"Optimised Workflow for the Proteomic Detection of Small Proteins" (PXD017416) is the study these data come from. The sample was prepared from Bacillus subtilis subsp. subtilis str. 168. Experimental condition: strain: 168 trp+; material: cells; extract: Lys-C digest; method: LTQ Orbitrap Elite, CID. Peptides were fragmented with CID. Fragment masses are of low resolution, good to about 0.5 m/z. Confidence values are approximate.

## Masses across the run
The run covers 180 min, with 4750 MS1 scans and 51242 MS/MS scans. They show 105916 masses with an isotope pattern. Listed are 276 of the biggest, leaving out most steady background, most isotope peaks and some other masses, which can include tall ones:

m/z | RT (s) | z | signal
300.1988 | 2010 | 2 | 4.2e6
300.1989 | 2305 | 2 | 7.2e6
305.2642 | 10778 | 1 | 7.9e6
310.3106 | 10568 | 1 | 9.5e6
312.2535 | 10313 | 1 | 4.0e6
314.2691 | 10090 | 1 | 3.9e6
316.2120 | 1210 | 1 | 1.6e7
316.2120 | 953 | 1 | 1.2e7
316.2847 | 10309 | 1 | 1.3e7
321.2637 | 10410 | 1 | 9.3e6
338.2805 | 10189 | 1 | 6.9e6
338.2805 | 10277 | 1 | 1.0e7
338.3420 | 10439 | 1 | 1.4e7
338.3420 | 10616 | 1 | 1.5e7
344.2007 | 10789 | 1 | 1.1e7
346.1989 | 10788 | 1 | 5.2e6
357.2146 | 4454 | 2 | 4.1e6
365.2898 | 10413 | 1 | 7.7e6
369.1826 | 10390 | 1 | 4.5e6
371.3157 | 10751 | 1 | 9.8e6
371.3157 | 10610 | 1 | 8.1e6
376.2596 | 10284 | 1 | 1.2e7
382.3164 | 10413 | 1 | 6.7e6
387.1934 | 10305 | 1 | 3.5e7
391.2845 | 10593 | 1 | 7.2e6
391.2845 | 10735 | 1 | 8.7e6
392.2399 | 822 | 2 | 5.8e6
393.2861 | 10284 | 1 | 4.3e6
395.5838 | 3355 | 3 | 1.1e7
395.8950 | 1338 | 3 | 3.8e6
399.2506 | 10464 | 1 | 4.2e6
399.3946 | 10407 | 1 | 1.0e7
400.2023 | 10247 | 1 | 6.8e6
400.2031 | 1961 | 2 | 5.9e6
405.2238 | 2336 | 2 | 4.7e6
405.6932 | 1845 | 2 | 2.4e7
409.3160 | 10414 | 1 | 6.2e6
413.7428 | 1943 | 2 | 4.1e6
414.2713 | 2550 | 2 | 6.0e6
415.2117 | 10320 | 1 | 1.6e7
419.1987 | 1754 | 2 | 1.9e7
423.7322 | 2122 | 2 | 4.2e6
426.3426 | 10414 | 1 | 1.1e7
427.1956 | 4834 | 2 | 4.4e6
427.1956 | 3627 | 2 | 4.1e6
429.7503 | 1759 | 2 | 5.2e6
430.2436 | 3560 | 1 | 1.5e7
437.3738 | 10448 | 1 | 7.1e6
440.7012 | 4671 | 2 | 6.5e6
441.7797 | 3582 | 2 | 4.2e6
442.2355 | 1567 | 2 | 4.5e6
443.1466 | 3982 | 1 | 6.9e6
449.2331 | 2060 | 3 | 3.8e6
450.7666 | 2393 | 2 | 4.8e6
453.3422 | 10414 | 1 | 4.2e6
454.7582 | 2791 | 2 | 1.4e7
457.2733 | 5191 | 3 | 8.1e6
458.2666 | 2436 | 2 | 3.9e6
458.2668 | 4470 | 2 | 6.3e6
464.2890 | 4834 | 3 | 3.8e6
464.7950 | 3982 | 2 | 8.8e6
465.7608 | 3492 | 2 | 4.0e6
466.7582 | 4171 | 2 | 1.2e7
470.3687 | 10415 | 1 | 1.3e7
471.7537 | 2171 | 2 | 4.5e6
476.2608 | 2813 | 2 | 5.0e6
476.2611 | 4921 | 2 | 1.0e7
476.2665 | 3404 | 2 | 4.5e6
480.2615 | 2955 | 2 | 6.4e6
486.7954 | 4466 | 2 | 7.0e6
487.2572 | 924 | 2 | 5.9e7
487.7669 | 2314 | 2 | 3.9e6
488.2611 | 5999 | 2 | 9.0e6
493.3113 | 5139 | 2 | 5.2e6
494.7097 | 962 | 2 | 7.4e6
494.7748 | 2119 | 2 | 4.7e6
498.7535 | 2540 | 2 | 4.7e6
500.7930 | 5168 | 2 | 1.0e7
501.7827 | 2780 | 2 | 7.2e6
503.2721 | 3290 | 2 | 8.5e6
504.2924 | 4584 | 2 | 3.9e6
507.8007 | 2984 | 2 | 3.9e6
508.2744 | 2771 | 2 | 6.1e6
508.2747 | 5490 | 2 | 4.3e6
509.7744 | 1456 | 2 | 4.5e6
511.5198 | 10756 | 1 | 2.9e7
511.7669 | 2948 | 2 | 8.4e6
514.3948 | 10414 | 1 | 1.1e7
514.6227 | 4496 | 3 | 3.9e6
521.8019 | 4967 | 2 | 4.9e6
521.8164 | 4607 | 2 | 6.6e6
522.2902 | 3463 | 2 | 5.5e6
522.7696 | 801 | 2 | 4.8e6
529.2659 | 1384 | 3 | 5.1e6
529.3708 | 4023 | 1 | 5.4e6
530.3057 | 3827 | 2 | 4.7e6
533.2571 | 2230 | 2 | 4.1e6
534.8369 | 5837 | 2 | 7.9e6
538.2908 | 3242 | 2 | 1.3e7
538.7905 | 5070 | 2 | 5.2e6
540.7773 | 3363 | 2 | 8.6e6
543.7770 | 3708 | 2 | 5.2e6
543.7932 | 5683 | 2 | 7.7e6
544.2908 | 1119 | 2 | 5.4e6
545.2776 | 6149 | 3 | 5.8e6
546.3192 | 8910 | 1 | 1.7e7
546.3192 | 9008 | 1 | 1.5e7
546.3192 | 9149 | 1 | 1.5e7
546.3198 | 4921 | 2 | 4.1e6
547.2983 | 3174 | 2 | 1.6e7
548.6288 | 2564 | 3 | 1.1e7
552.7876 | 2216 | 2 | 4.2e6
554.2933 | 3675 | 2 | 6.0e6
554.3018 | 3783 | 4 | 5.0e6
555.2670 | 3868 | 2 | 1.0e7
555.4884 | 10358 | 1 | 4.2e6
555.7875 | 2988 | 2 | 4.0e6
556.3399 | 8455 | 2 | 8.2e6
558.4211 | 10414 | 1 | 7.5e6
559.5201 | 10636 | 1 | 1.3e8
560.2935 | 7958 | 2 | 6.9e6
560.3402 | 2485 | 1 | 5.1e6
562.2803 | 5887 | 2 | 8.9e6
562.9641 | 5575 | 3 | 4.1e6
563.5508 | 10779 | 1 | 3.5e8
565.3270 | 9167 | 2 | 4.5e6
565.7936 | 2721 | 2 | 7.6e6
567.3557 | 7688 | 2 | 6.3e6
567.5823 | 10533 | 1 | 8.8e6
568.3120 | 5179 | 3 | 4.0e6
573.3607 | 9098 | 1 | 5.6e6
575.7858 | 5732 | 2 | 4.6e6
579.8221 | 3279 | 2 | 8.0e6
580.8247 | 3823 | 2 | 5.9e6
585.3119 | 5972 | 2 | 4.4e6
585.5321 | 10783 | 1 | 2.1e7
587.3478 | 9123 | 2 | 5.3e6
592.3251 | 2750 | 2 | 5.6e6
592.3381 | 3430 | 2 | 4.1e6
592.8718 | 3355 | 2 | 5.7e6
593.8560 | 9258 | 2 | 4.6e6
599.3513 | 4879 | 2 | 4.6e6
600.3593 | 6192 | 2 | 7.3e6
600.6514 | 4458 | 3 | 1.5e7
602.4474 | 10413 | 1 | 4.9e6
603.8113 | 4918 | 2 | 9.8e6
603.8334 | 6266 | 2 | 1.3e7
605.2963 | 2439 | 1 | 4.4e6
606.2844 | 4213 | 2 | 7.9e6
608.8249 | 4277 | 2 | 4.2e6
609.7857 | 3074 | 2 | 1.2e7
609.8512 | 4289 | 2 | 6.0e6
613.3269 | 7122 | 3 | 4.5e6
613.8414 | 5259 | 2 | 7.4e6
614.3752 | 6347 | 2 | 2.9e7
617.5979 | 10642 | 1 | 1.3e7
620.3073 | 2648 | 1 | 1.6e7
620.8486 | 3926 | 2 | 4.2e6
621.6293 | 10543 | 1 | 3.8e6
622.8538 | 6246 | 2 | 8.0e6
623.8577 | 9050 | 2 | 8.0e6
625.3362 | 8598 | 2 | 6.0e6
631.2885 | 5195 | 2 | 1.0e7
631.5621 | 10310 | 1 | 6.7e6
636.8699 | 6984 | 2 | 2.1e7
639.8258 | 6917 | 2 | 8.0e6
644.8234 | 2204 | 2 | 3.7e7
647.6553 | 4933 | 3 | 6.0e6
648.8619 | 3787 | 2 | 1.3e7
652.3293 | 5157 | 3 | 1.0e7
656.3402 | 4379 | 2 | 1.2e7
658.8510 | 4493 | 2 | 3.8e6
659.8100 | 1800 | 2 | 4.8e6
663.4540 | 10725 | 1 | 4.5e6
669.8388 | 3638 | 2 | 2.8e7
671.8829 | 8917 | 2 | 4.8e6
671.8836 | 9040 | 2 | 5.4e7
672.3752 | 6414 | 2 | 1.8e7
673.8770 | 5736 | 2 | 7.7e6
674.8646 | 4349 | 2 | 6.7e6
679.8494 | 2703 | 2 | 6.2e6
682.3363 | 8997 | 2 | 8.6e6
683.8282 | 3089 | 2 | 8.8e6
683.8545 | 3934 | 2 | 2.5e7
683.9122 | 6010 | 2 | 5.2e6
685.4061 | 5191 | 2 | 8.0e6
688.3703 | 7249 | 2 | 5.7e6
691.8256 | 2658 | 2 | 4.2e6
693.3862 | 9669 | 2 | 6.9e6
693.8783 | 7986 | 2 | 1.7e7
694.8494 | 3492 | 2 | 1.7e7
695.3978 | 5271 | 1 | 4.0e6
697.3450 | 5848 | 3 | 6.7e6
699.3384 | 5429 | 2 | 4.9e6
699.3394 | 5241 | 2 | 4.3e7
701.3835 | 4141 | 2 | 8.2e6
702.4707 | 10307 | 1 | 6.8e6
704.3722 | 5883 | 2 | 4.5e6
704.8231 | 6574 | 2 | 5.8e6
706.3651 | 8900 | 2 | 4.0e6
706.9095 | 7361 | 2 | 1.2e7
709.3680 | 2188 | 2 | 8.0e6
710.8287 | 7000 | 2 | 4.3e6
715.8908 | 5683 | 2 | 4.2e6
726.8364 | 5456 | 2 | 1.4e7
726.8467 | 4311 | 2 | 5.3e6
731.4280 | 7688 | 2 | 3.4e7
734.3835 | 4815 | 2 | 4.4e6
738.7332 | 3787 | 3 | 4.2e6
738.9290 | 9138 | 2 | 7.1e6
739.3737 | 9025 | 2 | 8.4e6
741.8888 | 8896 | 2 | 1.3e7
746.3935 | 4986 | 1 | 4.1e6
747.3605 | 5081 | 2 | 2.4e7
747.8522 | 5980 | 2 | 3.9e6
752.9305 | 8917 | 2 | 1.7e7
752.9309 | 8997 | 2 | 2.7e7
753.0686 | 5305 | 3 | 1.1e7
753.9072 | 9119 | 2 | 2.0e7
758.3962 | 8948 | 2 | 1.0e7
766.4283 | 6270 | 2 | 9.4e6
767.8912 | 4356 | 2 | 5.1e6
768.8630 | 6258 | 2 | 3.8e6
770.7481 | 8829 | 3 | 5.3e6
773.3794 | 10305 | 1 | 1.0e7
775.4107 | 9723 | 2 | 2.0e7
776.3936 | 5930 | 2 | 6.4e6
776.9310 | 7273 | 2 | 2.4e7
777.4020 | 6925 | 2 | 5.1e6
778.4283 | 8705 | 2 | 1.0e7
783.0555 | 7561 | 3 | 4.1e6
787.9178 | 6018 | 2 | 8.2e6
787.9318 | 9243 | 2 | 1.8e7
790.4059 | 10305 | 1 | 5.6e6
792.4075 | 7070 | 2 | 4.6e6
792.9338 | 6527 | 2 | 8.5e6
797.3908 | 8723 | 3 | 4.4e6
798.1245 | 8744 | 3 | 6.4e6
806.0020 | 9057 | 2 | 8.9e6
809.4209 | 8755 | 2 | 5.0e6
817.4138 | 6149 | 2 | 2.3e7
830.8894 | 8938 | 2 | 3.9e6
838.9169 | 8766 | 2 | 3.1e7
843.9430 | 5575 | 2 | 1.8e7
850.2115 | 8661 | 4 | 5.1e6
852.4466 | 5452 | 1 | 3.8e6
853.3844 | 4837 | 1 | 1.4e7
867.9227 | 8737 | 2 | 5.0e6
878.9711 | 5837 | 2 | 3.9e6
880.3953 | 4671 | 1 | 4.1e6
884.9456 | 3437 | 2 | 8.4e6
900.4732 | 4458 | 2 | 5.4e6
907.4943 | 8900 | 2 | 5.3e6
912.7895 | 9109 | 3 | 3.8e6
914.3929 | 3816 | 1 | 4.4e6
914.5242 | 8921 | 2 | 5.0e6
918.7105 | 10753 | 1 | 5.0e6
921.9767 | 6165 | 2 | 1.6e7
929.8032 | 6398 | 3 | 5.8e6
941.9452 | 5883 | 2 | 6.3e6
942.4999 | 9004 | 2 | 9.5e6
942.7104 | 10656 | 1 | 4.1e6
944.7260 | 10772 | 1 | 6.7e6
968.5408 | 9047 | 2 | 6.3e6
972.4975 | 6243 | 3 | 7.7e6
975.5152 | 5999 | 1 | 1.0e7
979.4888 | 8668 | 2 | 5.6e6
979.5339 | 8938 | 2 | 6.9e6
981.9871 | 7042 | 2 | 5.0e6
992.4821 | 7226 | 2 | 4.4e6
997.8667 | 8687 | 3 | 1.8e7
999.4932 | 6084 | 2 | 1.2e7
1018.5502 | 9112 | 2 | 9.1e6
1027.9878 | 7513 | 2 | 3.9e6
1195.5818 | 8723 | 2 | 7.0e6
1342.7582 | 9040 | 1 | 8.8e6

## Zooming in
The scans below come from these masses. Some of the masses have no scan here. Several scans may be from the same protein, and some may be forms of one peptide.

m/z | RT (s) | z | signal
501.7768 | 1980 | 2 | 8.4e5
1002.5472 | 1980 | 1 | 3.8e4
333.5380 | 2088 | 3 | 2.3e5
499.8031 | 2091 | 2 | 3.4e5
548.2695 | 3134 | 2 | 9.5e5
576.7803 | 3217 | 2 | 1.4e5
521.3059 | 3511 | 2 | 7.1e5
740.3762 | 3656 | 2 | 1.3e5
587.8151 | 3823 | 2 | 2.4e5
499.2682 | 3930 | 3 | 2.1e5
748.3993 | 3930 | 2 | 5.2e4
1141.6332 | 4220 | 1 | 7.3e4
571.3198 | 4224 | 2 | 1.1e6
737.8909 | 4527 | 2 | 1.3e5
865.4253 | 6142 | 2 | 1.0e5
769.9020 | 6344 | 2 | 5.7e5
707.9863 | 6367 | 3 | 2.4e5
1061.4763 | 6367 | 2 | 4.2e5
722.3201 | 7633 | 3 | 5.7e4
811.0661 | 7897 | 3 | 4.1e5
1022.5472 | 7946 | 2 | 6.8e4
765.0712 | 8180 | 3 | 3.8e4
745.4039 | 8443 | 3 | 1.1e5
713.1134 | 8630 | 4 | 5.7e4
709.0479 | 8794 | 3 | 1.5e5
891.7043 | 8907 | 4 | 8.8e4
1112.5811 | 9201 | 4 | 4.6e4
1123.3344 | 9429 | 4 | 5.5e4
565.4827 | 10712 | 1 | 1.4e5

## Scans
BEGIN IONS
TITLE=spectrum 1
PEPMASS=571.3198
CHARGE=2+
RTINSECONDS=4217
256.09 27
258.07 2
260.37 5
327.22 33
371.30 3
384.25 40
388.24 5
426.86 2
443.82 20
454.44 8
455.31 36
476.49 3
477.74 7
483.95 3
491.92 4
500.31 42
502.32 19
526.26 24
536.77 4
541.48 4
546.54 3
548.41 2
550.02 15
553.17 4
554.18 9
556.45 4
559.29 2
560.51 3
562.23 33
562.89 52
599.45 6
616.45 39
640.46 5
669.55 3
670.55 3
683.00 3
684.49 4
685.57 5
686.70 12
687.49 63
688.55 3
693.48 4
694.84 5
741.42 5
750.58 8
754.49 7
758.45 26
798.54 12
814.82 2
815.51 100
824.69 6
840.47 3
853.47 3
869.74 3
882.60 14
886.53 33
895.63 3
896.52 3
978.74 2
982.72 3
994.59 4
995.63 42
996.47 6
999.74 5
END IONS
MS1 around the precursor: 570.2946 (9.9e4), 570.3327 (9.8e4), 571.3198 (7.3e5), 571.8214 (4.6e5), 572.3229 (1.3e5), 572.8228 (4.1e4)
Identified fragments:
  256.09 b2
  260.37 y2
  327.22 b3
  371.30 y3-17
  384.25 b4
  388.24 y3
  443.82 y9^2+
  455.31 b5
  500.31 y10^2+
  502.32 y4
  526.26 b6
  562.23 p-18^2+
  599.45 y5-17
  616.45 y5
  640.46 b7
  687.49 y6
  688.55 y6 M+1
  741.42 y7-17
  754.49 b8
  758.45 y7
  798.54 y8-17
  815.51 y8
  882.60 b9
  886.53 y9
  995.63 b10
  996.47 b10 M+1
  999.74 y10
Rank 1: (+43.01)-VIAGAANNQLK
Match probability: 90%
Could also be: none close

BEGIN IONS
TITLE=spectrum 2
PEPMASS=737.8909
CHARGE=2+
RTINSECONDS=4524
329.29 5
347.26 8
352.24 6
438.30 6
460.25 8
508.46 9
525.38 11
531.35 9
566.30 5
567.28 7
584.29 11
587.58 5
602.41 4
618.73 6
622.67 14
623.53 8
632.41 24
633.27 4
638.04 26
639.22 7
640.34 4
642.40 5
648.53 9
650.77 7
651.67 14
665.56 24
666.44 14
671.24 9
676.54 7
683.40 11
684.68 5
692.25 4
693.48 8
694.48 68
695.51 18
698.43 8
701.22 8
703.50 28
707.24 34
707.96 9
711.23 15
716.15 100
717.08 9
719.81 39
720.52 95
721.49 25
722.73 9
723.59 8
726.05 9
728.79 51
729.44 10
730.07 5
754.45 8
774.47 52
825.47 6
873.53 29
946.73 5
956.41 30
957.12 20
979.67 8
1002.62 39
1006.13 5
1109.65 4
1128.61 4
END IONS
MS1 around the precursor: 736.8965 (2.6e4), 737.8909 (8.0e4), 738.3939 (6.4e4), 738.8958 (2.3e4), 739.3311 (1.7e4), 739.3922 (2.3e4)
Identified fragments:
  329.29 y3-18
  347.26 y3
  352.24 y7^2+
  460.25 y4
  508.46 b10^2+
  531.35 y5
  584.29 b5-18
  602.41 b5
  632.41 y6
  633.27 y6 M+1
  683.40 b6-18
  703.50 y7
  728.79 p-18^2+
  754.45 b7-18
  774.47 y8
  825.47 b8-18
  873.53 y9
  1002.62 y10
  1128.61 b11
Rank 1: (+43.01)-ETAKEVAATAIEAK
Match probability: 45%
Could also be: ETAK(+43.01)EVAATAIEAK (25%)
Too few site-determining ions to place the modification firmly.

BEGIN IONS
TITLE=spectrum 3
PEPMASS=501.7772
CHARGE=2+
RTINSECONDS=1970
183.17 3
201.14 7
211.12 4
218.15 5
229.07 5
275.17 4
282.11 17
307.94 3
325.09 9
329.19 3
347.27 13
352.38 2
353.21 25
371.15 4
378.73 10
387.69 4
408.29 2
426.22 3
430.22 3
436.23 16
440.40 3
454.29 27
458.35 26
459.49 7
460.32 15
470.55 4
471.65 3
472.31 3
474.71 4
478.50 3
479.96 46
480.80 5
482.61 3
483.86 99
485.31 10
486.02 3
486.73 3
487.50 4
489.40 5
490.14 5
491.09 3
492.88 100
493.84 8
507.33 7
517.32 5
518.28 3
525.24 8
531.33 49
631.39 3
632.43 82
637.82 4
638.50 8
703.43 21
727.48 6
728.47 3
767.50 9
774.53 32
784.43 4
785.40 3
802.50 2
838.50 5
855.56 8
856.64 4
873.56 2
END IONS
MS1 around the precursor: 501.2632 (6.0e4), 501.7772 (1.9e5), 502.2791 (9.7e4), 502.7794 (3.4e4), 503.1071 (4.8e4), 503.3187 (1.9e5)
Identified fragments:
  211.12 b2-18
  218.15 y2
  229.07 b2
  282.11 b3-18
  329.19 y3-18
  347.27 y3
  353.21 b4-18
  371.15 b4
  378.73 y8-18^2+
  454.29 b5-18
  460.32 y4
  472.31 b5
  492.88 p-18^2+
  525.24 b6-18
  531.33 y5
  632.43 y6
  638.50 b7-18
  703.43 y7
  767.50 b8-18
  774.53 y8
  838.50 b9-18
  855.56 y9-18
  873.56 y9
Rank 1: EVAATAIEAK
Match probability: 99%
Could also be: none close

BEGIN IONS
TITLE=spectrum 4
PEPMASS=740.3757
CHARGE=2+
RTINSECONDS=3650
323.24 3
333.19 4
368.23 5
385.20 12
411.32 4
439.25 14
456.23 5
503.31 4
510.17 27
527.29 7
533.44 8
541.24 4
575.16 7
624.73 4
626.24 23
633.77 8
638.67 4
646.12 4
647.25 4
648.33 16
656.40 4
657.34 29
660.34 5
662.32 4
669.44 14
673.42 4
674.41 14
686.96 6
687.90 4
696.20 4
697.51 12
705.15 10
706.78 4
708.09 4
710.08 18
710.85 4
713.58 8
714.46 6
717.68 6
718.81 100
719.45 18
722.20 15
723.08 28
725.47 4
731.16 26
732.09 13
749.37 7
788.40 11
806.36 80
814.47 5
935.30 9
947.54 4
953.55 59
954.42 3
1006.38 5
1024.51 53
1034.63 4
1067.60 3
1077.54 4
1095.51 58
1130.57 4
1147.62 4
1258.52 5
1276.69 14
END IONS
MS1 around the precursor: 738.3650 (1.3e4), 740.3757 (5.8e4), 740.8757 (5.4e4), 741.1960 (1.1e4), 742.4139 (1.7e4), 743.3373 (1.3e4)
Identified fragments:
  333.19 y3
  368.23 b4-17
  385.20 b4
  439.25 b5-17
  456.23 b5
  510.17 b6-17
  527.29 b6
  533.44 y5
  633.77 y12^2+
  648.33 y6
  656.40 b7-18
  657.34 b7-17
  669.44 y13^2+
  674.41 b7
  705.15 y14^2+
  749.37 y7
  788.40 y8-18
  806.36 y8
  814.47 b9-18
  947.54 b10
  953.55 y9
  954.42 y9 M+1
  1024.51 y10
  1034.63 b11
  1077.54 y11-18
  1095.51 y11
  1130.57 b12-17
  1147.62 b12
  1258.52 b13-18
  1276.69 b13
Rank 1: AAAK(+43.01)AAFGTDSLEGK
Match probability: 90%
Could also be: none close

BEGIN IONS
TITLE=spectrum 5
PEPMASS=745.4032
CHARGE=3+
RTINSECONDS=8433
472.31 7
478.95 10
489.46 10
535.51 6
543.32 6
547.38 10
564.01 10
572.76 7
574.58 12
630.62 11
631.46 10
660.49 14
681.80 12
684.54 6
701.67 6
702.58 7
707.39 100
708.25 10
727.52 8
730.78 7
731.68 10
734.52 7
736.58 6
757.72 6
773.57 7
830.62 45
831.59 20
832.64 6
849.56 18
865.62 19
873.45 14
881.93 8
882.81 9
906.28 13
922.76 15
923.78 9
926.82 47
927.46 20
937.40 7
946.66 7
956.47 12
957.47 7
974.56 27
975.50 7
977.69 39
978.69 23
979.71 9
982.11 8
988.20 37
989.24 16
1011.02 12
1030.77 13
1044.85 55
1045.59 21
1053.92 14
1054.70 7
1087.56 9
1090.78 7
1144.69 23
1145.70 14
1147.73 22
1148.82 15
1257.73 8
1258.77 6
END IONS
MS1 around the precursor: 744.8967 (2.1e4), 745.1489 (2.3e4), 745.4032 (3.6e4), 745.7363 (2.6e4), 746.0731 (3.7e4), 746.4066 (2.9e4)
Identified fragments:
  472.31 b4
  489.46 y8^2+
  543.32 b5
  547.38 y4
  564.01 b11-18^2+
  572.76 b11^2+
  574.58 y10^2+
  660.49 y5
  681.80 y12^2+
  707.39 y19^3+
  731.68 b14^2+
  773.57 y6
  830.62 y7
  831.59 y7 M+1
  873.45 b8
  922.76 b17^2+
  946.66 y17^2+
  956.47 b9-18
  974.56 b9
  975.50 b9 M+1
  977.69 y8
  978.69 y8 M+1
  982.11 y18^2+
  988.20 b18^2+
  1044.85 b19^2+
  1087.56 b10
  1090.78 y9
  1144.69 b11
  1145.70 b11 M+1
  1147.73 y10
  1148.82 y10 M+1
  1257.73 b12
  1258.77 b12 M+1
Rank 1: DRAEASNETIGLFGLLRMLK
Match probability: 99%
Could also be: none close

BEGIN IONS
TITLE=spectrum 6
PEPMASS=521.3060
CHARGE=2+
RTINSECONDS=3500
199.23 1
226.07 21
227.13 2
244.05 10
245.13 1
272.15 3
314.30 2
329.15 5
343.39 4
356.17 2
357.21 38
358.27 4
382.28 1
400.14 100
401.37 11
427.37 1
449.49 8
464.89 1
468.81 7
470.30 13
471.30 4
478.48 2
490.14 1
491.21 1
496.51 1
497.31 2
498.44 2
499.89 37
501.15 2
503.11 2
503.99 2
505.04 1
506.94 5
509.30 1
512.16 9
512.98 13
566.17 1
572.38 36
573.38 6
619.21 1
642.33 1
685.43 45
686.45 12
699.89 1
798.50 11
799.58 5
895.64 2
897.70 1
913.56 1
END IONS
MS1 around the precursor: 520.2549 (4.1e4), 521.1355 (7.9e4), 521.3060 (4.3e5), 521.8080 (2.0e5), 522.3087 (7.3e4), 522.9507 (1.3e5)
Identified fragments:
  226.07 b2-18
  244.05 b2
  329.15 a3
  343.39 y6^2+
  357.21 b3
  358.27 b3 M+1
  400.14 y3
  449.49 y8^2+
  470.30 b4
  471.30 b4 M+1
  512.16 p-18^2+
  572.38 y5
  573.38 y5 M+1
  685.43 y6
  686.45 y6 M+1
  798.50 y7
  799.58 y7 M+1
Rank 1: (+43.01)-TVIIGDPRK
Match probability: 90%
Could also be: none close

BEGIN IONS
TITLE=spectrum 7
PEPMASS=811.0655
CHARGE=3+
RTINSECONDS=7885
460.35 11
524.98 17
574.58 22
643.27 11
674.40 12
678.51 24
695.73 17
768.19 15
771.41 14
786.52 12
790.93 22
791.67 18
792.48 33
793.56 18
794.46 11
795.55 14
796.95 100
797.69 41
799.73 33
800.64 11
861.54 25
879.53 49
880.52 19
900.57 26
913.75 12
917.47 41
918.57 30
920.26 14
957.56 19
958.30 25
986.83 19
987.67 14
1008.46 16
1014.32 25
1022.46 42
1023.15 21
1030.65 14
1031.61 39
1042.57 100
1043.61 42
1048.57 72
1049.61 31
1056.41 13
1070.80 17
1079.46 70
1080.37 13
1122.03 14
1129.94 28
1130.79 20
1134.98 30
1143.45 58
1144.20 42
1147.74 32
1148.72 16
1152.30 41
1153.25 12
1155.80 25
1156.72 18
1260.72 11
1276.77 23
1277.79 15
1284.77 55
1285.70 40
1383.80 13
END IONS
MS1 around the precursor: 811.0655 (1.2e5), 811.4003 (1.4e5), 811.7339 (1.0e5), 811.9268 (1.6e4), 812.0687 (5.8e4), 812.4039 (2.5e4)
Identified fragments:
  460.35 b3
  524.98 y8^2+
  574.58 y9^2+
  674.40 y5
  678.51 b5
  695.73 y11^2+
  792.48 b6
  793.56 b6 M+1
  861.54 b7-18
  879.53 b7 or b14^2+
  917.47 y7
  918.57 y7 M+1
  957.56 b15^2+
  986.83 y16^2+
  1022.46 b16^2+
  1042.57 b8
  1043.61 b8 M+1
  1048.57 y8
  1049.61 y8 M+1
  1079.46 b17^2+
  1143.45 b18^2+
  1147.74 y9
  1148.72 y9 M+1
  1155.80 b9
  1156.72 b9 M+1
  1276.77 y10
  1277.79 y10 M+1
  1284.77 b10
  1285.70 b10 M+1
  1383.80 b11
Rank 1: (+43.01)-LFRFANSYLEVMNERENQK
Match probability: 80%
Could also be: none close

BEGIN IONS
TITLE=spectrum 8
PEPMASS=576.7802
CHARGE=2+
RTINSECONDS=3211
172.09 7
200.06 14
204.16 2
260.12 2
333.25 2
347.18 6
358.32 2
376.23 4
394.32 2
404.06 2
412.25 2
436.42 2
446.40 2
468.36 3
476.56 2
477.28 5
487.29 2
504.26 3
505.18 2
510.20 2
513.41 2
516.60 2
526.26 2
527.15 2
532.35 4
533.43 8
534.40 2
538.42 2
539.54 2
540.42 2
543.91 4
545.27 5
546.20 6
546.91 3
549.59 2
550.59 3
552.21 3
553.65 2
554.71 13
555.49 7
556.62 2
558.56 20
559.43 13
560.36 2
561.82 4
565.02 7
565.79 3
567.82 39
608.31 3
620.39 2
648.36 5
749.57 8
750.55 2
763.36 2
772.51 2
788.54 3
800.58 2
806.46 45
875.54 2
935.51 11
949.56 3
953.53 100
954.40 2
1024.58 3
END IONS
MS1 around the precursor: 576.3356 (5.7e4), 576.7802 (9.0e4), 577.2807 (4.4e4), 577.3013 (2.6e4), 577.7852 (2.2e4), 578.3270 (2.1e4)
Relative to scan 4, the neutral mass is about 327.19 Da lighter. Shared peaks include scan 4's y3, y5, y6, y7, y8, y9 and y10. Shifted by that mass: that scan's b6 to 200.06 (b2 here), b7 to 347.18 (b3 here), b10 to 620.39 (b6 here), b13 to 949.56 (b9 here).
Identified fragments:
  172.09 a2
  200.06 b2
  204.16 y2
  333.25 y3
  347.18 b3
  376.23 a4
  533.43 y5
  534.40 y5 M+1
  567.82 p-18^2+
  620.39 b6
  648.36 y6
  749.57 y7
  750.55 y7 M+1
  788.54 y8-18
  806.46 y8
  935.51 y9-18
  949.56 b9
  953.53 y9
  954.40 y9 M+1
  1024.58 y10
Rank 1: (+57.02)-AAFGTDSLEGK
Match probability: 80%
Could also be: none close

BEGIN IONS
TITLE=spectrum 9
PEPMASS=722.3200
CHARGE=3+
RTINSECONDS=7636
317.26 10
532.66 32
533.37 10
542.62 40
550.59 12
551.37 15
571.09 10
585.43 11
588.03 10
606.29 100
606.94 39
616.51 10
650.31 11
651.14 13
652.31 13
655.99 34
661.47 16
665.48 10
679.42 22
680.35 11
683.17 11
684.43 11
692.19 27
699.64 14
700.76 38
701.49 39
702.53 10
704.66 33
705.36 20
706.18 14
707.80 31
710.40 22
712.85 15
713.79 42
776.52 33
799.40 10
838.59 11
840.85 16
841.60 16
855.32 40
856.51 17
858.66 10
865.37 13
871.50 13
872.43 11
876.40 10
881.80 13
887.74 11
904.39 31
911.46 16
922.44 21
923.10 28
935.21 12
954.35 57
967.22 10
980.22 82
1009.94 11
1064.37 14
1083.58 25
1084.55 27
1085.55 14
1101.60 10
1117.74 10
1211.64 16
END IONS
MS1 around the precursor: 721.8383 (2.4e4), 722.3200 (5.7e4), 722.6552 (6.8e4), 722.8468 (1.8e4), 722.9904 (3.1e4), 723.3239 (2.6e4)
Identified fragments:
  317.26 y3
  532.66 y9^2+
  551.37 b8^2+
  606.29 y10^2+
  655.99 y11^2+
  661.47 y6
  776.52 y13^2+
  840.85 y14^2+
  855.32 b6
  856.51 b6 M+1
  881.80 b13^2+
  904.39 y8
  922.44 y15^2+
  954.35 b7
  980.22 y16^2+
  1009.94 b16^2+
  1064.37 y9
  1101.60 b8
  1211.64 y10
Rank 1: (+43.01)-YDYEQLVFC(+57.02)QDEQSGLK
Match probability: 75%
Could also be: none close

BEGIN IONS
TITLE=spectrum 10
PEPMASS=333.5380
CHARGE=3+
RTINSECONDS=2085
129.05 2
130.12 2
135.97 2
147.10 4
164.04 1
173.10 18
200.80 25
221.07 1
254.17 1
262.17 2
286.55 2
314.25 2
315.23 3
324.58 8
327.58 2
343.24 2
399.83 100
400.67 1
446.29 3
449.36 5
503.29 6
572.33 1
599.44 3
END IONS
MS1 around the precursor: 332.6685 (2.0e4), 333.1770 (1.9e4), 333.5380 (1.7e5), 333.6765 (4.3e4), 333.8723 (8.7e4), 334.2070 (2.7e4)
Compared with scan 6, the neutral mass is about 43.01 Da lighter. Shared peaks include that scan's y5, y6^2+ and y8^2+.
Identified fragments:
  130.12 y1-17
  147.10 y1
  173.10 a2
  200.80 y3^2+
  327.58 p-18^3+
  343.24 y6^2+
  399.83 y7^2+
  449.36 y8^2+
  572.33 y5
  599.44 b6
Rank 1: TVIIGDPRK
Match probability: 99%
Could also be: none close

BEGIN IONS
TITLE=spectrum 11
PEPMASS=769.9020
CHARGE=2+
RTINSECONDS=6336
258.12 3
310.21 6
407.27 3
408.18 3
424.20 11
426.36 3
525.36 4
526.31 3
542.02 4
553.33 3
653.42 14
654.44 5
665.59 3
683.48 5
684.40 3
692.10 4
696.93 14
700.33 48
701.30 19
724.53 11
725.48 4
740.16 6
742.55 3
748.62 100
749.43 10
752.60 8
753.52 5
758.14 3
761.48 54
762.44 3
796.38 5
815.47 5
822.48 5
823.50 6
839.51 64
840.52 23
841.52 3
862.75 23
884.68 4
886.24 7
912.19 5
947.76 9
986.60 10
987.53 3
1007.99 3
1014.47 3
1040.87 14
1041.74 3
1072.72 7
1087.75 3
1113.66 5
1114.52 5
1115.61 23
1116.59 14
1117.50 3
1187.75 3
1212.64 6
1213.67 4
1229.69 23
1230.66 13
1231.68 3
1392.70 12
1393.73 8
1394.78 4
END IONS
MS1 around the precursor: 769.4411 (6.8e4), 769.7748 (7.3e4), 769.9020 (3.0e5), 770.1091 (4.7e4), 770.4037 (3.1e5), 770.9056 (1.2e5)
Identified fragments:
  310.21 y2
  407.27 y3-17
  424.20 y3
  426.36 b3
  525.36 b4
  553.33 y4
  653.42 b5
  654.44 b5 M+1
  696.93 b11^2+
  700.33 y5
  701.30 y5 M+1
  724.53 b6
  725.48 b6 M+1
  815.47 y6
  822.48 b7-17
  839.51 b7
  840.52 b7 M+1
  986.60 b8
  987.53 b8 M+1
  1014.47 y8
  1113.66 y9
  1115.61 b9
  1116.59 b9 M+1
  1212.64 b10-17
  1213.67 b10-17 M+1
  1229.69 b10
  1230.66 b10 M+1
  1392.70 b11
  1393.73 b11 M+1
Rank 1: (+43.01)-LLRVQADFENYK
Match probability: 85%
Could also be: none close

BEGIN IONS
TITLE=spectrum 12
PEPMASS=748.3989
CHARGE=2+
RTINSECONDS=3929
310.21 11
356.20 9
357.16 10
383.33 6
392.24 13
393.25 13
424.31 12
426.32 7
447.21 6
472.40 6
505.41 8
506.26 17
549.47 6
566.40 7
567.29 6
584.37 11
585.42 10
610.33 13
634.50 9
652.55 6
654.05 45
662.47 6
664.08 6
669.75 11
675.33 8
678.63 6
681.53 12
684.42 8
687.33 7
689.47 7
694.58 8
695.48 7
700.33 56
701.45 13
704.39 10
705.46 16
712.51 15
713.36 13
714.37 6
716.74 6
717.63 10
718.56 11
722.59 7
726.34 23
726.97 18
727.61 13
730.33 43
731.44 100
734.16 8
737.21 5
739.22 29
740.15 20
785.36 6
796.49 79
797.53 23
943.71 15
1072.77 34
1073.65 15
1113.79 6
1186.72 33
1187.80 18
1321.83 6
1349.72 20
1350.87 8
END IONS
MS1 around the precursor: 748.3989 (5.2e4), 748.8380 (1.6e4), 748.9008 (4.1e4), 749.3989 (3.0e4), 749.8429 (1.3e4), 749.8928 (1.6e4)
Compared with scan 11, the neutral mass is about 43.01 Da lighter. Recurring here: scan 11's y2, y3 and y5. Shifted by that mass: that scan's b3 to 383.33, b5 to 610.33, b6 to 681.53, b7 to 796.49, b8 to 943.71.
Identified fragments:
  310.21 y2
  383.33 b3
  424.31 y3
  472.40 b8^2+
  610.33 b5
  681.53 b6
  700.33 y5
  701.45 y5 M+1
  796.49 b7
  797.53 b7 M+1
  943.71 b8
  1072.77 b9
  1073.65 b9 M+1
  1186.72 b10
  1187.80 b10 M+1
  1321.83 a11
  1349.72 b11
  1350.87 b11 M+1
Rank 1: LLRVQADFENYK
Match probability: 99%
Could also be: none close

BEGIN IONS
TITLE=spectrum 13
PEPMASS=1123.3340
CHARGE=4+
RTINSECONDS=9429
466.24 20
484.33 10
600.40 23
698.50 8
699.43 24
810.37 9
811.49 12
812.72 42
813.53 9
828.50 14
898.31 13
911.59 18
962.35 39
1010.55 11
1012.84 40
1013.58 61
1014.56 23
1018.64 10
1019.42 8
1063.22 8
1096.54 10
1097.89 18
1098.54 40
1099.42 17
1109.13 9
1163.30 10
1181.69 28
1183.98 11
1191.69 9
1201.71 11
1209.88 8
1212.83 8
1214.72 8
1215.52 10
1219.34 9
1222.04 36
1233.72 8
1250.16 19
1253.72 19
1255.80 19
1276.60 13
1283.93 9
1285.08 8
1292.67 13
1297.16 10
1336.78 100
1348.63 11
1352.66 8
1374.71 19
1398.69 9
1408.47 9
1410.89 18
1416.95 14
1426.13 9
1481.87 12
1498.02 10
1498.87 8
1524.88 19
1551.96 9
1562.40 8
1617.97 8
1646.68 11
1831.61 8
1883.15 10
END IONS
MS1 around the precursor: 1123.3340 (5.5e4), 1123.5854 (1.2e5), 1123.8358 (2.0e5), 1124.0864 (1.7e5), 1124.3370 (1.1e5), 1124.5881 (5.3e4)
Identified fragments:
  466.24 b4-18
  484.33 b4
  600.40 y5
  699.43 y6
  810.37 b7-18
  811.49 b7-17
  812.72 y7
  813.53 y7 M+1
  828.50 b7
  898.31 y16^2+
  911.59 y8
  962.35 y17^2+
  1012.84 y9
  1013.58 b9
  1014.56 b9 M+1
  1018.64 y18^2+
  1063.22 y28-18^3+
  1181.69 b11-18
  1183.98 y32^3+
  1212.83 y11
  1219.34 b22-18^2+
  1222.04 y33^3+
  1255.80 y34^3+
  1336.78 y36^3+
  1348.63 b24^2+
  1551.96 y14-17
  1646.68 y29^2+
Rank 1: (+43.01)-PETIDQTNASVSQSQQDLIDQLLKPEVQESLTVLVDQLPK
Match probability: 30%
Could also be: none close

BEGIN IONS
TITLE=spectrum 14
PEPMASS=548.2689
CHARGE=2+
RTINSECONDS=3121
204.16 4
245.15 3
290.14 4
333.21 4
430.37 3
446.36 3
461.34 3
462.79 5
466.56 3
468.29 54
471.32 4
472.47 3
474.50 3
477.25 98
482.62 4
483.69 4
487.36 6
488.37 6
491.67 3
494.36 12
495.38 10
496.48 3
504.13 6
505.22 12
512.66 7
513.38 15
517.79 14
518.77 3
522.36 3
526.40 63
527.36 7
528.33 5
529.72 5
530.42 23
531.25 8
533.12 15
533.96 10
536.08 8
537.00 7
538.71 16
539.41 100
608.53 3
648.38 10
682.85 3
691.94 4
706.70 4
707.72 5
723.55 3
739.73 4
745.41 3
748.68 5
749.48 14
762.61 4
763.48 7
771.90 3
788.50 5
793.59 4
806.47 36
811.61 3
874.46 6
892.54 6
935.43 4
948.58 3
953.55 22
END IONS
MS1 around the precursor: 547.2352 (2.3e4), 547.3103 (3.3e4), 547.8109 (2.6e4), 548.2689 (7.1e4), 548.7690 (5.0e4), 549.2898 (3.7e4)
Relative to scan 4, this peptide measures about 384.21 Da lighter. Shared peaks include scan 4's y3, y6, y7, y8 and y9. Moved by the same mass, divided by the ion's charge: that scan's b7 to 290.14 (b3 here), b12 to 763.48 (b8 here), b13 to 892.54 (b9 here), y13^2+ to 477.25 (y9^2+ here).
Identified fragments:
  204.16 y2
  290.14 b3
  333.21 y3
  430.37 b5-18
  446.36 y4
  468.29 y9-18^2+
  477.25 y9^2+
  539.41 p-18^2+
  648.38 y6
  745.41 b8-18
  749.48 y7
  763.48 b8
  788.50 y8-18
  806.47 y8
  874.46 b9-18
  892.54 b9
  935.43 y9-18
  953.55 y9
Rank 1: AAFGTDSLEGK
Match probability: 99%
Could also be: none close

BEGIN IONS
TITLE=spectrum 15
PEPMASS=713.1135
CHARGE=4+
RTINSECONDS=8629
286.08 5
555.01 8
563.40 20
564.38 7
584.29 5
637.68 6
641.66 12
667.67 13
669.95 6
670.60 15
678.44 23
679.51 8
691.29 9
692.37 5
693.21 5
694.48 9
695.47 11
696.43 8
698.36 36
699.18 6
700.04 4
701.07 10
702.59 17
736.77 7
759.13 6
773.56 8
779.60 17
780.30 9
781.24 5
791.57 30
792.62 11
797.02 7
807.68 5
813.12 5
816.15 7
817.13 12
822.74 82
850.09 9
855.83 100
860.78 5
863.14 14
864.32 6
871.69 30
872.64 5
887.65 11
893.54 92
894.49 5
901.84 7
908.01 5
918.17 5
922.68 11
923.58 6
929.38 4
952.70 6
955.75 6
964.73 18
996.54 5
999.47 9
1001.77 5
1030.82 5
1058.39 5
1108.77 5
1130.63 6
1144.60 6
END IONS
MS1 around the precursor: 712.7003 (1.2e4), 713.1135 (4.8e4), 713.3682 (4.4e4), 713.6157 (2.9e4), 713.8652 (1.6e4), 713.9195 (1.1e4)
Identified fragments: none
Rank 1: unidentified

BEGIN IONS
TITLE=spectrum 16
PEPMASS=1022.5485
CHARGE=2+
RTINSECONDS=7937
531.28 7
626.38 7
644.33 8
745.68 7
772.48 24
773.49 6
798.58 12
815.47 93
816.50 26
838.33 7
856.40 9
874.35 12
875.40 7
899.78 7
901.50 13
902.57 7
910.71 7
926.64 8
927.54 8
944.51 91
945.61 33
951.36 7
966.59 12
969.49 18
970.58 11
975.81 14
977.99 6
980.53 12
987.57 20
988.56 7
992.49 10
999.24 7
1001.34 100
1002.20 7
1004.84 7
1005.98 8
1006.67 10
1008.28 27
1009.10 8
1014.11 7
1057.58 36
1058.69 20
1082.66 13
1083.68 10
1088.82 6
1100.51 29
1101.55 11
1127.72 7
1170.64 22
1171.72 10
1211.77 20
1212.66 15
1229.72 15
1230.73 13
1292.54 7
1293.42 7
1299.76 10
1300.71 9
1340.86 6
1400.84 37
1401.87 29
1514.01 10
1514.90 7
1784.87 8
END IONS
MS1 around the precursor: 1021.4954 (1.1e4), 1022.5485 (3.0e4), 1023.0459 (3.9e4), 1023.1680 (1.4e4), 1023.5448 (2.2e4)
Identified fragments:
  531.28 b6
  626.38 b7-18
  644.33 b7
  815.47 y7
  816.50 y7 M+1
  856.40 b9-18
  874.35 b9
  875.40 b9 M+1
  926.64 y8-18
  944.51 y8
  945.61 y8 M+1
  969.49 b10-18
  970.58 b10-18 M+1
  987.57 b10
  988.56 b10 M+1
  1057.58 y9
  1058.69 y9 M+1
  1082.66 b11-18
  1083.68 b11-18 M+1
  1100.51 b11
  1101.55 b11 M+1
  1170.64 y10
  1171.72 y10 M+1
  1211.77 b12-18
  1212.66 b12-18 M+1
  1229.72 b12
  1230.73 b12 M+1
  1299.76 y11
  1300.71 y11 M+1
  1400.84 y12
  1401.87 y12 M+1
  1514.01 y13
  1514.90 y13 M+1
Rank 1: SDTVGAITEILEPVK(+43.01)ETAK
Match probability: 40%
Could also be: none close

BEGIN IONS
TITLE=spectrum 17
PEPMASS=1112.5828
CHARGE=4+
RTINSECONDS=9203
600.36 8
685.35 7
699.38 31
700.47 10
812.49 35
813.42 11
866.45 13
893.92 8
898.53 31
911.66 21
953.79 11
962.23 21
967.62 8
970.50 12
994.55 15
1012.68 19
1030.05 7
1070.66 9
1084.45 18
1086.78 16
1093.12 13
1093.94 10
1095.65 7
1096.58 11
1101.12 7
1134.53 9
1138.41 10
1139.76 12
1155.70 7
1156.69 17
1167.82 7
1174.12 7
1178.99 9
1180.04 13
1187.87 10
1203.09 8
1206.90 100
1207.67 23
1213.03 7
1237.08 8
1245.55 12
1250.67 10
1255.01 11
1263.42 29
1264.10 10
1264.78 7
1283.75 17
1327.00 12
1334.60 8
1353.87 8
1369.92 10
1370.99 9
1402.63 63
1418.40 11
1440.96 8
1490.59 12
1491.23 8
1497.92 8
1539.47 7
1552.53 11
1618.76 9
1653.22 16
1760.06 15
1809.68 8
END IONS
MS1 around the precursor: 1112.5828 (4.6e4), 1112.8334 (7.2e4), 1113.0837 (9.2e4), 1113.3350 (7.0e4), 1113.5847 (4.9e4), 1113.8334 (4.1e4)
Identified fragments:
  600.36 y5
  699.38 y6
  700.47 y6 M+1
  812.49 y7
  813.42 y7 M+1
  911.66 y8
  962.23 y17^2+
  970.50 b9
  994.55 y9-18
  1012.68 y9
  1156.69 b11
  1187.87 y21-18^2+
  1206.90 b22^2+
  1263.42 b23^2+
  1353.87 b13-18
  1618.76 b29^2+
  1760.06 b32-18^2+
  1809.68 b33-18^2+
Rank 1: PETIDQTNASVSQSQQDLIDQLLKPEVQESLTVLVDQLPK
Match probability: 90%
Could also be: none close

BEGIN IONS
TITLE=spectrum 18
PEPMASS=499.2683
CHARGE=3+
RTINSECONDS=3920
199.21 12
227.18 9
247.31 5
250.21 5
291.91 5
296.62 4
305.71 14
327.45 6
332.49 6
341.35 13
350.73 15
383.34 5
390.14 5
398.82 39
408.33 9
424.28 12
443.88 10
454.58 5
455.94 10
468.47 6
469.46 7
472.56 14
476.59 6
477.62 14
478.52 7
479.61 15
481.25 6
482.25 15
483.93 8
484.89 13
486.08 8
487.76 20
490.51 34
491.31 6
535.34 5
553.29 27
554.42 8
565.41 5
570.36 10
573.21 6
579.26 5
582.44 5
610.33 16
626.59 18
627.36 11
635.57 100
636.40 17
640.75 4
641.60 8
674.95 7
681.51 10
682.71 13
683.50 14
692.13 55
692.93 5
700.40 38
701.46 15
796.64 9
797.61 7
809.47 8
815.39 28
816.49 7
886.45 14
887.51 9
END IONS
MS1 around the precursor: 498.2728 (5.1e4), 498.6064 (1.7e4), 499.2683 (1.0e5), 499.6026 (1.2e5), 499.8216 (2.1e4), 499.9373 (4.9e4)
The same neutral mass as scan 12, in a different charge state and at about the same time. Shared peaks include that scan's b3, b5, b6, b7, b8^2+, y3 and y5.
Identified fragments:
  199.21 a2
  227.18 b2
  305.71 b5^2+
  341.35 b6^2+
  350.73 y5^2+
  383.34 b3
  398.82 b7^2+
  408.33 y6^2+
  424.28 y3
  443.88 y7^2+
  472.56 b8^2+
  482.25 b4
  535.34 y4-18
  553.29 y4
  554.42 y4 M+1
  582.44 a5
  610.33 b5
  635.57 y10^2+
  681.51 b6
  692.13 y11^2+
  700.40 y5
  701.46 y5 M+1
  796.64 b7
  815.39 y6
  816.49 y6 M+1
  886.45 y7
  887.51 y7 M+1
Rank 1: LLRVQADFENYK
Match probability: 99%
Could also be: none close

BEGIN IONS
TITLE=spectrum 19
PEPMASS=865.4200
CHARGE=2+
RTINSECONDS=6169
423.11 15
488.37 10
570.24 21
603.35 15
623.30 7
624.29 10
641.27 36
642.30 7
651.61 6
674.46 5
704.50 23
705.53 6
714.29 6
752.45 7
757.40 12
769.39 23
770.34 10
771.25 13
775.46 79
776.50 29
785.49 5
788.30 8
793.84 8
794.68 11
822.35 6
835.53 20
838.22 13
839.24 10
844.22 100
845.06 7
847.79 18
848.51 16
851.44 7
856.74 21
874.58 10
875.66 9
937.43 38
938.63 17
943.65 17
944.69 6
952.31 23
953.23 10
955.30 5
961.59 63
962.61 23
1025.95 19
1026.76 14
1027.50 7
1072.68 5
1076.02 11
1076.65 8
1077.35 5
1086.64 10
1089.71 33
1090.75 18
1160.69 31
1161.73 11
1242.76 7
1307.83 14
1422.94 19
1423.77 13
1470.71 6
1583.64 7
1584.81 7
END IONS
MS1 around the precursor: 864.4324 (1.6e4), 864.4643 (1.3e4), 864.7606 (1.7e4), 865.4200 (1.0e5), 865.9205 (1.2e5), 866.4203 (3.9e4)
Identified fragments:
  423.11 b3
  488.37 y4
  570.24 b4
  603.35 y5
  623.30 b5-18
  641.27 b5
  642.30 b5 M+1
  704.50 y6
  705.53 y6 M+1
  752.45 b6-17
  757.40 y7-18
  769.39 b6
  770.34 b6 M+1
  775.46 y7
  776.50 y7 M+1
  793.84 y14^2+
  856.74 p-18^2+
  874.58 y8
  937.43 b8-18
  938.63 b8-18 M+1
  943.65 y9-18
  955.30 b8
  961.59 y9
  962.61 y9 M+1
  1072.68 y10-17
  1089.71 y10
  1090.75 y10 M+1
  1160.69 y11
  1161.73 y11 M+1
  1242.76 b11
  1307.83 y12
  1422.94 y13
  1423.77 y13 M+1
  1470.71 b13
  1583.64 b14
  1584.81 b14 M+1
Rank 1: (+57.02)-SYDFAQSVATDEVLK
Match probability: 70%
Could also be: none close

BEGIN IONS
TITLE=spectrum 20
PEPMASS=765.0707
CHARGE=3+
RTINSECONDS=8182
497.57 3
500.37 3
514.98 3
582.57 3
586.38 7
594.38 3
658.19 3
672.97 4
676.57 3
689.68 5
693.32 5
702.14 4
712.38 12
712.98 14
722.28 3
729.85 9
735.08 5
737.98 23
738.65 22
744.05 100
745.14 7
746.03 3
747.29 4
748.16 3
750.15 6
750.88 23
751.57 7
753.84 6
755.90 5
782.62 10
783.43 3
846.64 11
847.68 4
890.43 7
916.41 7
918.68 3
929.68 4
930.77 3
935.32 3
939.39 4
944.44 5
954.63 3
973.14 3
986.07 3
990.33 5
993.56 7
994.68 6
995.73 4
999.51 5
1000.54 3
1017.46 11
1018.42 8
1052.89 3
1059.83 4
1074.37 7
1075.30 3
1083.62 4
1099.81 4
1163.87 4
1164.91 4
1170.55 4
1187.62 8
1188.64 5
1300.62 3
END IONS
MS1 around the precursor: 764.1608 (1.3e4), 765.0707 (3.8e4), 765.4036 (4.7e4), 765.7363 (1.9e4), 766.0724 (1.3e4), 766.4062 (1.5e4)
Identified fragments:
  582.57 y10^2+
  586.38 b5
  676.57 y5
  712.38 y19^3+
  744.05 b14-18^2+
  846.64 y7
  847.68 y7 M+1
  916.41 b8
  954.63 y17^2+
  993.56 y8
  999.51 b9-18
  1017.46 b9
  1018.42 b9 M+1
  1163.87 y10
  1164.91 y10 M+1
  1187.62 b11
  1188.64 b11 M+1
  1300.62 b12
Rank 1: (+43.01)-DRAEASNETIGLFGLLRM(+15.99)LK
Match probability: 80%
Could also be: none close

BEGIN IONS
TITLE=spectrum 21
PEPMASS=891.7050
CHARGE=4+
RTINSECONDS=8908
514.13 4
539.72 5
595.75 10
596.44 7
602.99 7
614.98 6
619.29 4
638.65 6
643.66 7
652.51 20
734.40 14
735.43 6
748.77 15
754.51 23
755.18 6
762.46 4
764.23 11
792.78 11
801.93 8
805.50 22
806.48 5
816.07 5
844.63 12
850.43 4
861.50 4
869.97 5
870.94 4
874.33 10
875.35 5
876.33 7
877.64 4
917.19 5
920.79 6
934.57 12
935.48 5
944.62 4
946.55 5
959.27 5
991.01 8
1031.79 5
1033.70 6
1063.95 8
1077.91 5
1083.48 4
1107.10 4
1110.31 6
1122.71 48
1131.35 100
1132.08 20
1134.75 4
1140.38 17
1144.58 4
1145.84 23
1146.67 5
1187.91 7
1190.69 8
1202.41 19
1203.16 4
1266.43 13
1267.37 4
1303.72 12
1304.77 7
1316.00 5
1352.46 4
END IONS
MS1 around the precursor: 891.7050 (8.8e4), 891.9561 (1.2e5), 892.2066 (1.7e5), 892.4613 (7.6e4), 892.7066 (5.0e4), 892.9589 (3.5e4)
Identified fragments:
  595.75 b10^2+
  619.29 y5
  652.51 b11^2+
  734.40 y6
  735.43 y6 M+1
  754.51 y20^3+
  762.46 b6
  764.23 b20^3+
  805.50 y7
  806.48 y7 M+1
  844.63 b22^3+ or b7-17
  861.50 b7
  934.57 y8 or a8
  1063.95 b28^3+
  1110.31 b19^2+
  1131.35 y20^2+
  1144.58 y10-17
  1145.84 b20^2+
  1187.91 y21^2+
  1190.69 b10
  1202.41 b21^2+
  1266.43 b22^2+
  1303.72 b11
  1304.77 b11 M+1
  1352.46 y24^2+
Rank 1: YRSQNIVTDLLPALDSFERALQVEADNEQTK
Match probability: 99%
Could also be: none close

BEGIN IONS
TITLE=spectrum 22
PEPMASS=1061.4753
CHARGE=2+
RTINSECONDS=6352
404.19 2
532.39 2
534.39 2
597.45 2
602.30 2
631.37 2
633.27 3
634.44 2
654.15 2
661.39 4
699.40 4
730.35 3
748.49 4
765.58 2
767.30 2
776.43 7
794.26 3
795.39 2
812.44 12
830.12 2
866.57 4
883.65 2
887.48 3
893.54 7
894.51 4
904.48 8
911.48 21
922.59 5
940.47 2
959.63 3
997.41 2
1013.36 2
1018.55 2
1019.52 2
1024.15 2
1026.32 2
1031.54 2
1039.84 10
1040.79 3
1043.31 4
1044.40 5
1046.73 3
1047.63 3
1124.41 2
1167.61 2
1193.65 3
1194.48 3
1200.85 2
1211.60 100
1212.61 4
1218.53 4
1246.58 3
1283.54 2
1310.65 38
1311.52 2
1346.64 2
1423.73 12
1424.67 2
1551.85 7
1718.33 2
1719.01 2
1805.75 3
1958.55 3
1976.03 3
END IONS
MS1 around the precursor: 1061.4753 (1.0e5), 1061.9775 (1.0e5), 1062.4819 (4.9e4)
Identified fragments:
  404.19 y4
  532.39 y5
  661.39 y6
  699.40 b5
  776.43 y7
  794.26 b6-18
  812.44 b6
  887.48 y8-17
  893.54 b7-18
  904.48 y8
  911.48 b7
  922.59 y15^2+
  1193.65 y10-18
  1194.48 y10-17
  1211.60 y10
  1212.61 y10 M+1
  1218.53 b9
  1310.65 y11
  1311.52 y11 M+1
  1346.64 b10
  1423.73 y12
  1424.67 y12 M+1
  1551.85 y13
  1805.75 b14
  1976.03 b16
Rank 1: YDYEQLVFC(+57.02)QDEQSGLK
Match probability: 99%
Could also be: none close

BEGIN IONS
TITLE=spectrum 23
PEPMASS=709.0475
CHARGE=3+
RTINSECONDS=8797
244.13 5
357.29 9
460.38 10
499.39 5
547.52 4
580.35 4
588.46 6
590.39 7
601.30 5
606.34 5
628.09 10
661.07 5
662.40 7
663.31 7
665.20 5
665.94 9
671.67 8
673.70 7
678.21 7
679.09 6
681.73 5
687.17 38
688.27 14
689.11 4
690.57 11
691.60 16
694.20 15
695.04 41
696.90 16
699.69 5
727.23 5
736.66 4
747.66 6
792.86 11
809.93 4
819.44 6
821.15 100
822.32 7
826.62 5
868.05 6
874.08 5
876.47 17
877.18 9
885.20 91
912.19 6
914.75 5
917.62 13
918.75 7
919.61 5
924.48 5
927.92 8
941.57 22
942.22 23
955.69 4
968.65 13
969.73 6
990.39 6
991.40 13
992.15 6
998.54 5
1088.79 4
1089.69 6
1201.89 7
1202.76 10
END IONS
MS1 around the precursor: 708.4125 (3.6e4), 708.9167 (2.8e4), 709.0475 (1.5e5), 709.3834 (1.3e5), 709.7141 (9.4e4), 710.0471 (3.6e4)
Identified fragments:
  244.13 b2
  357.29 b3
  460.38 y4
  547.52 y9^2+
  628.09 y16^3+
  662.40 y11^2+
  663.31 b11^2+
  665.94 y17^3+
  792.86 y13^2+
  821.15 y14^2+
  885.20 y15^2+
  941.57 y16^2+
Rank 1: (+43.01)-SLLQGMEMVHRQLVEALK
Match probability: 65%
Could also be: none close

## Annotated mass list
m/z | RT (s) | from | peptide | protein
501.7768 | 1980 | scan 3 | EVAATAIEAK | yjlC
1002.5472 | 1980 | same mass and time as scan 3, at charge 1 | EVAATAIEAK | yjlC
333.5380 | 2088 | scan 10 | TVIIGDPRK | yqiT
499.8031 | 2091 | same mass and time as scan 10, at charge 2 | TVIIGDPRK | yqiT
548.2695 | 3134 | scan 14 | AAFGTDSLEGK | yqiT
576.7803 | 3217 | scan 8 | (+57.02)-AAFGTDSLEGK (uncertain) | yqiT, if the peptide is right
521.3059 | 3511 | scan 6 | (+43.01)-TVIIGDPRK | yqiT
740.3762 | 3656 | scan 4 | AAAK(+43.01)AAFGTDSLEGK | yqiT
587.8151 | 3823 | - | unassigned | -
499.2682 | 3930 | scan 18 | LLRVQADFENYK | grpE
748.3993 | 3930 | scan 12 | LLRVQADFENYK | grpE
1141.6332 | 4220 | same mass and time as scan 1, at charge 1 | (+43.01)-VIAGAANNQLK | yqiT
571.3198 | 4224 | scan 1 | (+43.01)-VIAGAANNQLK | yqiT
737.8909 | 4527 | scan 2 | (+43.01)-ETAKEVAATAIEAK (only a guess) | yjlC, if the peptide is right
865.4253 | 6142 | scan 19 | (+57.02)-SYDFAQSVATDEVLK (uncertain) | yjlC, if the peptide is right
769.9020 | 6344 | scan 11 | (+43.01)-LLRVQADFENYK | grpE
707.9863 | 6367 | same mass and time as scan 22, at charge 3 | YDYEQLVFC(+57.02)QDEQSGLK | yqiT
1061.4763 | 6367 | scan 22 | YDYEQLVFC(+57.02)QDEQSGLK | yqiT
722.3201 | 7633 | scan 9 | (+43.01)-YDYEQLVFC(+57.02)QDEQSGLK (uncertain) | yqiT, if the peptide is right
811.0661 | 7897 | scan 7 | (+43.01)-LFRFANSYLEVMNERENQK (uncertain) | yjlC, if the peptide is right
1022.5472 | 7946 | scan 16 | SDTVGAITEILEPVK(+43.01)ETAK (only a guess) | yjlC, if the peptide is right
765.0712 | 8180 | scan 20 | (+43.01)-DRAEASNETIGLFGLLRM(+15.99)LK (uncertain) | yjlC, if the peptide is right
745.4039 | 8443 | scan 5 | DRAEASNETIGLFGLLRMLK | yjlC
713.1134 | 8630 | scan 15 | unassigned | -
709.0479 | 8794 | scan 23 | (+43.01)-SLLQGMEMVHRQLVEALK (uncertain) | grpE, if the peptide is right
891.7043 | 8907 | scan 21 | YRSQNIVTDLLPALDSFERALQVEADNEQTK | grpE
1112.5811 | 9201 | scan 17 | PETIDQTNASVSQSQQDLIDQLLKPEVQESLTVLVDQLPK | yjlC
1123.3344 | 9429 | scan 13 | (+43.01)-PETIDQTNASVSQSQQDLIDQLLKPEVQESLTVLVDQLPK (only a guess) | yjlC, if the peptide is right
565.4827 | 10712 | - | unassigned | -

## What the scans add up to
- Scans 1, 4, 6, 10, 14 and 22: 5 peptides of Leucine dehydrogenase (yqiT, P54531). These scans cover residues 10-26, 81-89, 160-174 and 255-265 of its 364 residues. Scans 8 and 9 may belong here too.
- Scans 3, 5 and 17: 3 peptides of Uncharacterized protein YjlC (yjlC, O34633). These scans cover residues 2-41 and 86-115 of its 140 residues. Scans 2, 7, 13, 16, 19 and 20 may belong here too.
- Scans 11, 12, 18 and 21: 2 peptides of Protein GrpE (grpE, P15874). These scans cover residues 56-67 and 80-110 of its 187 residues. Scan 23 may belong here too.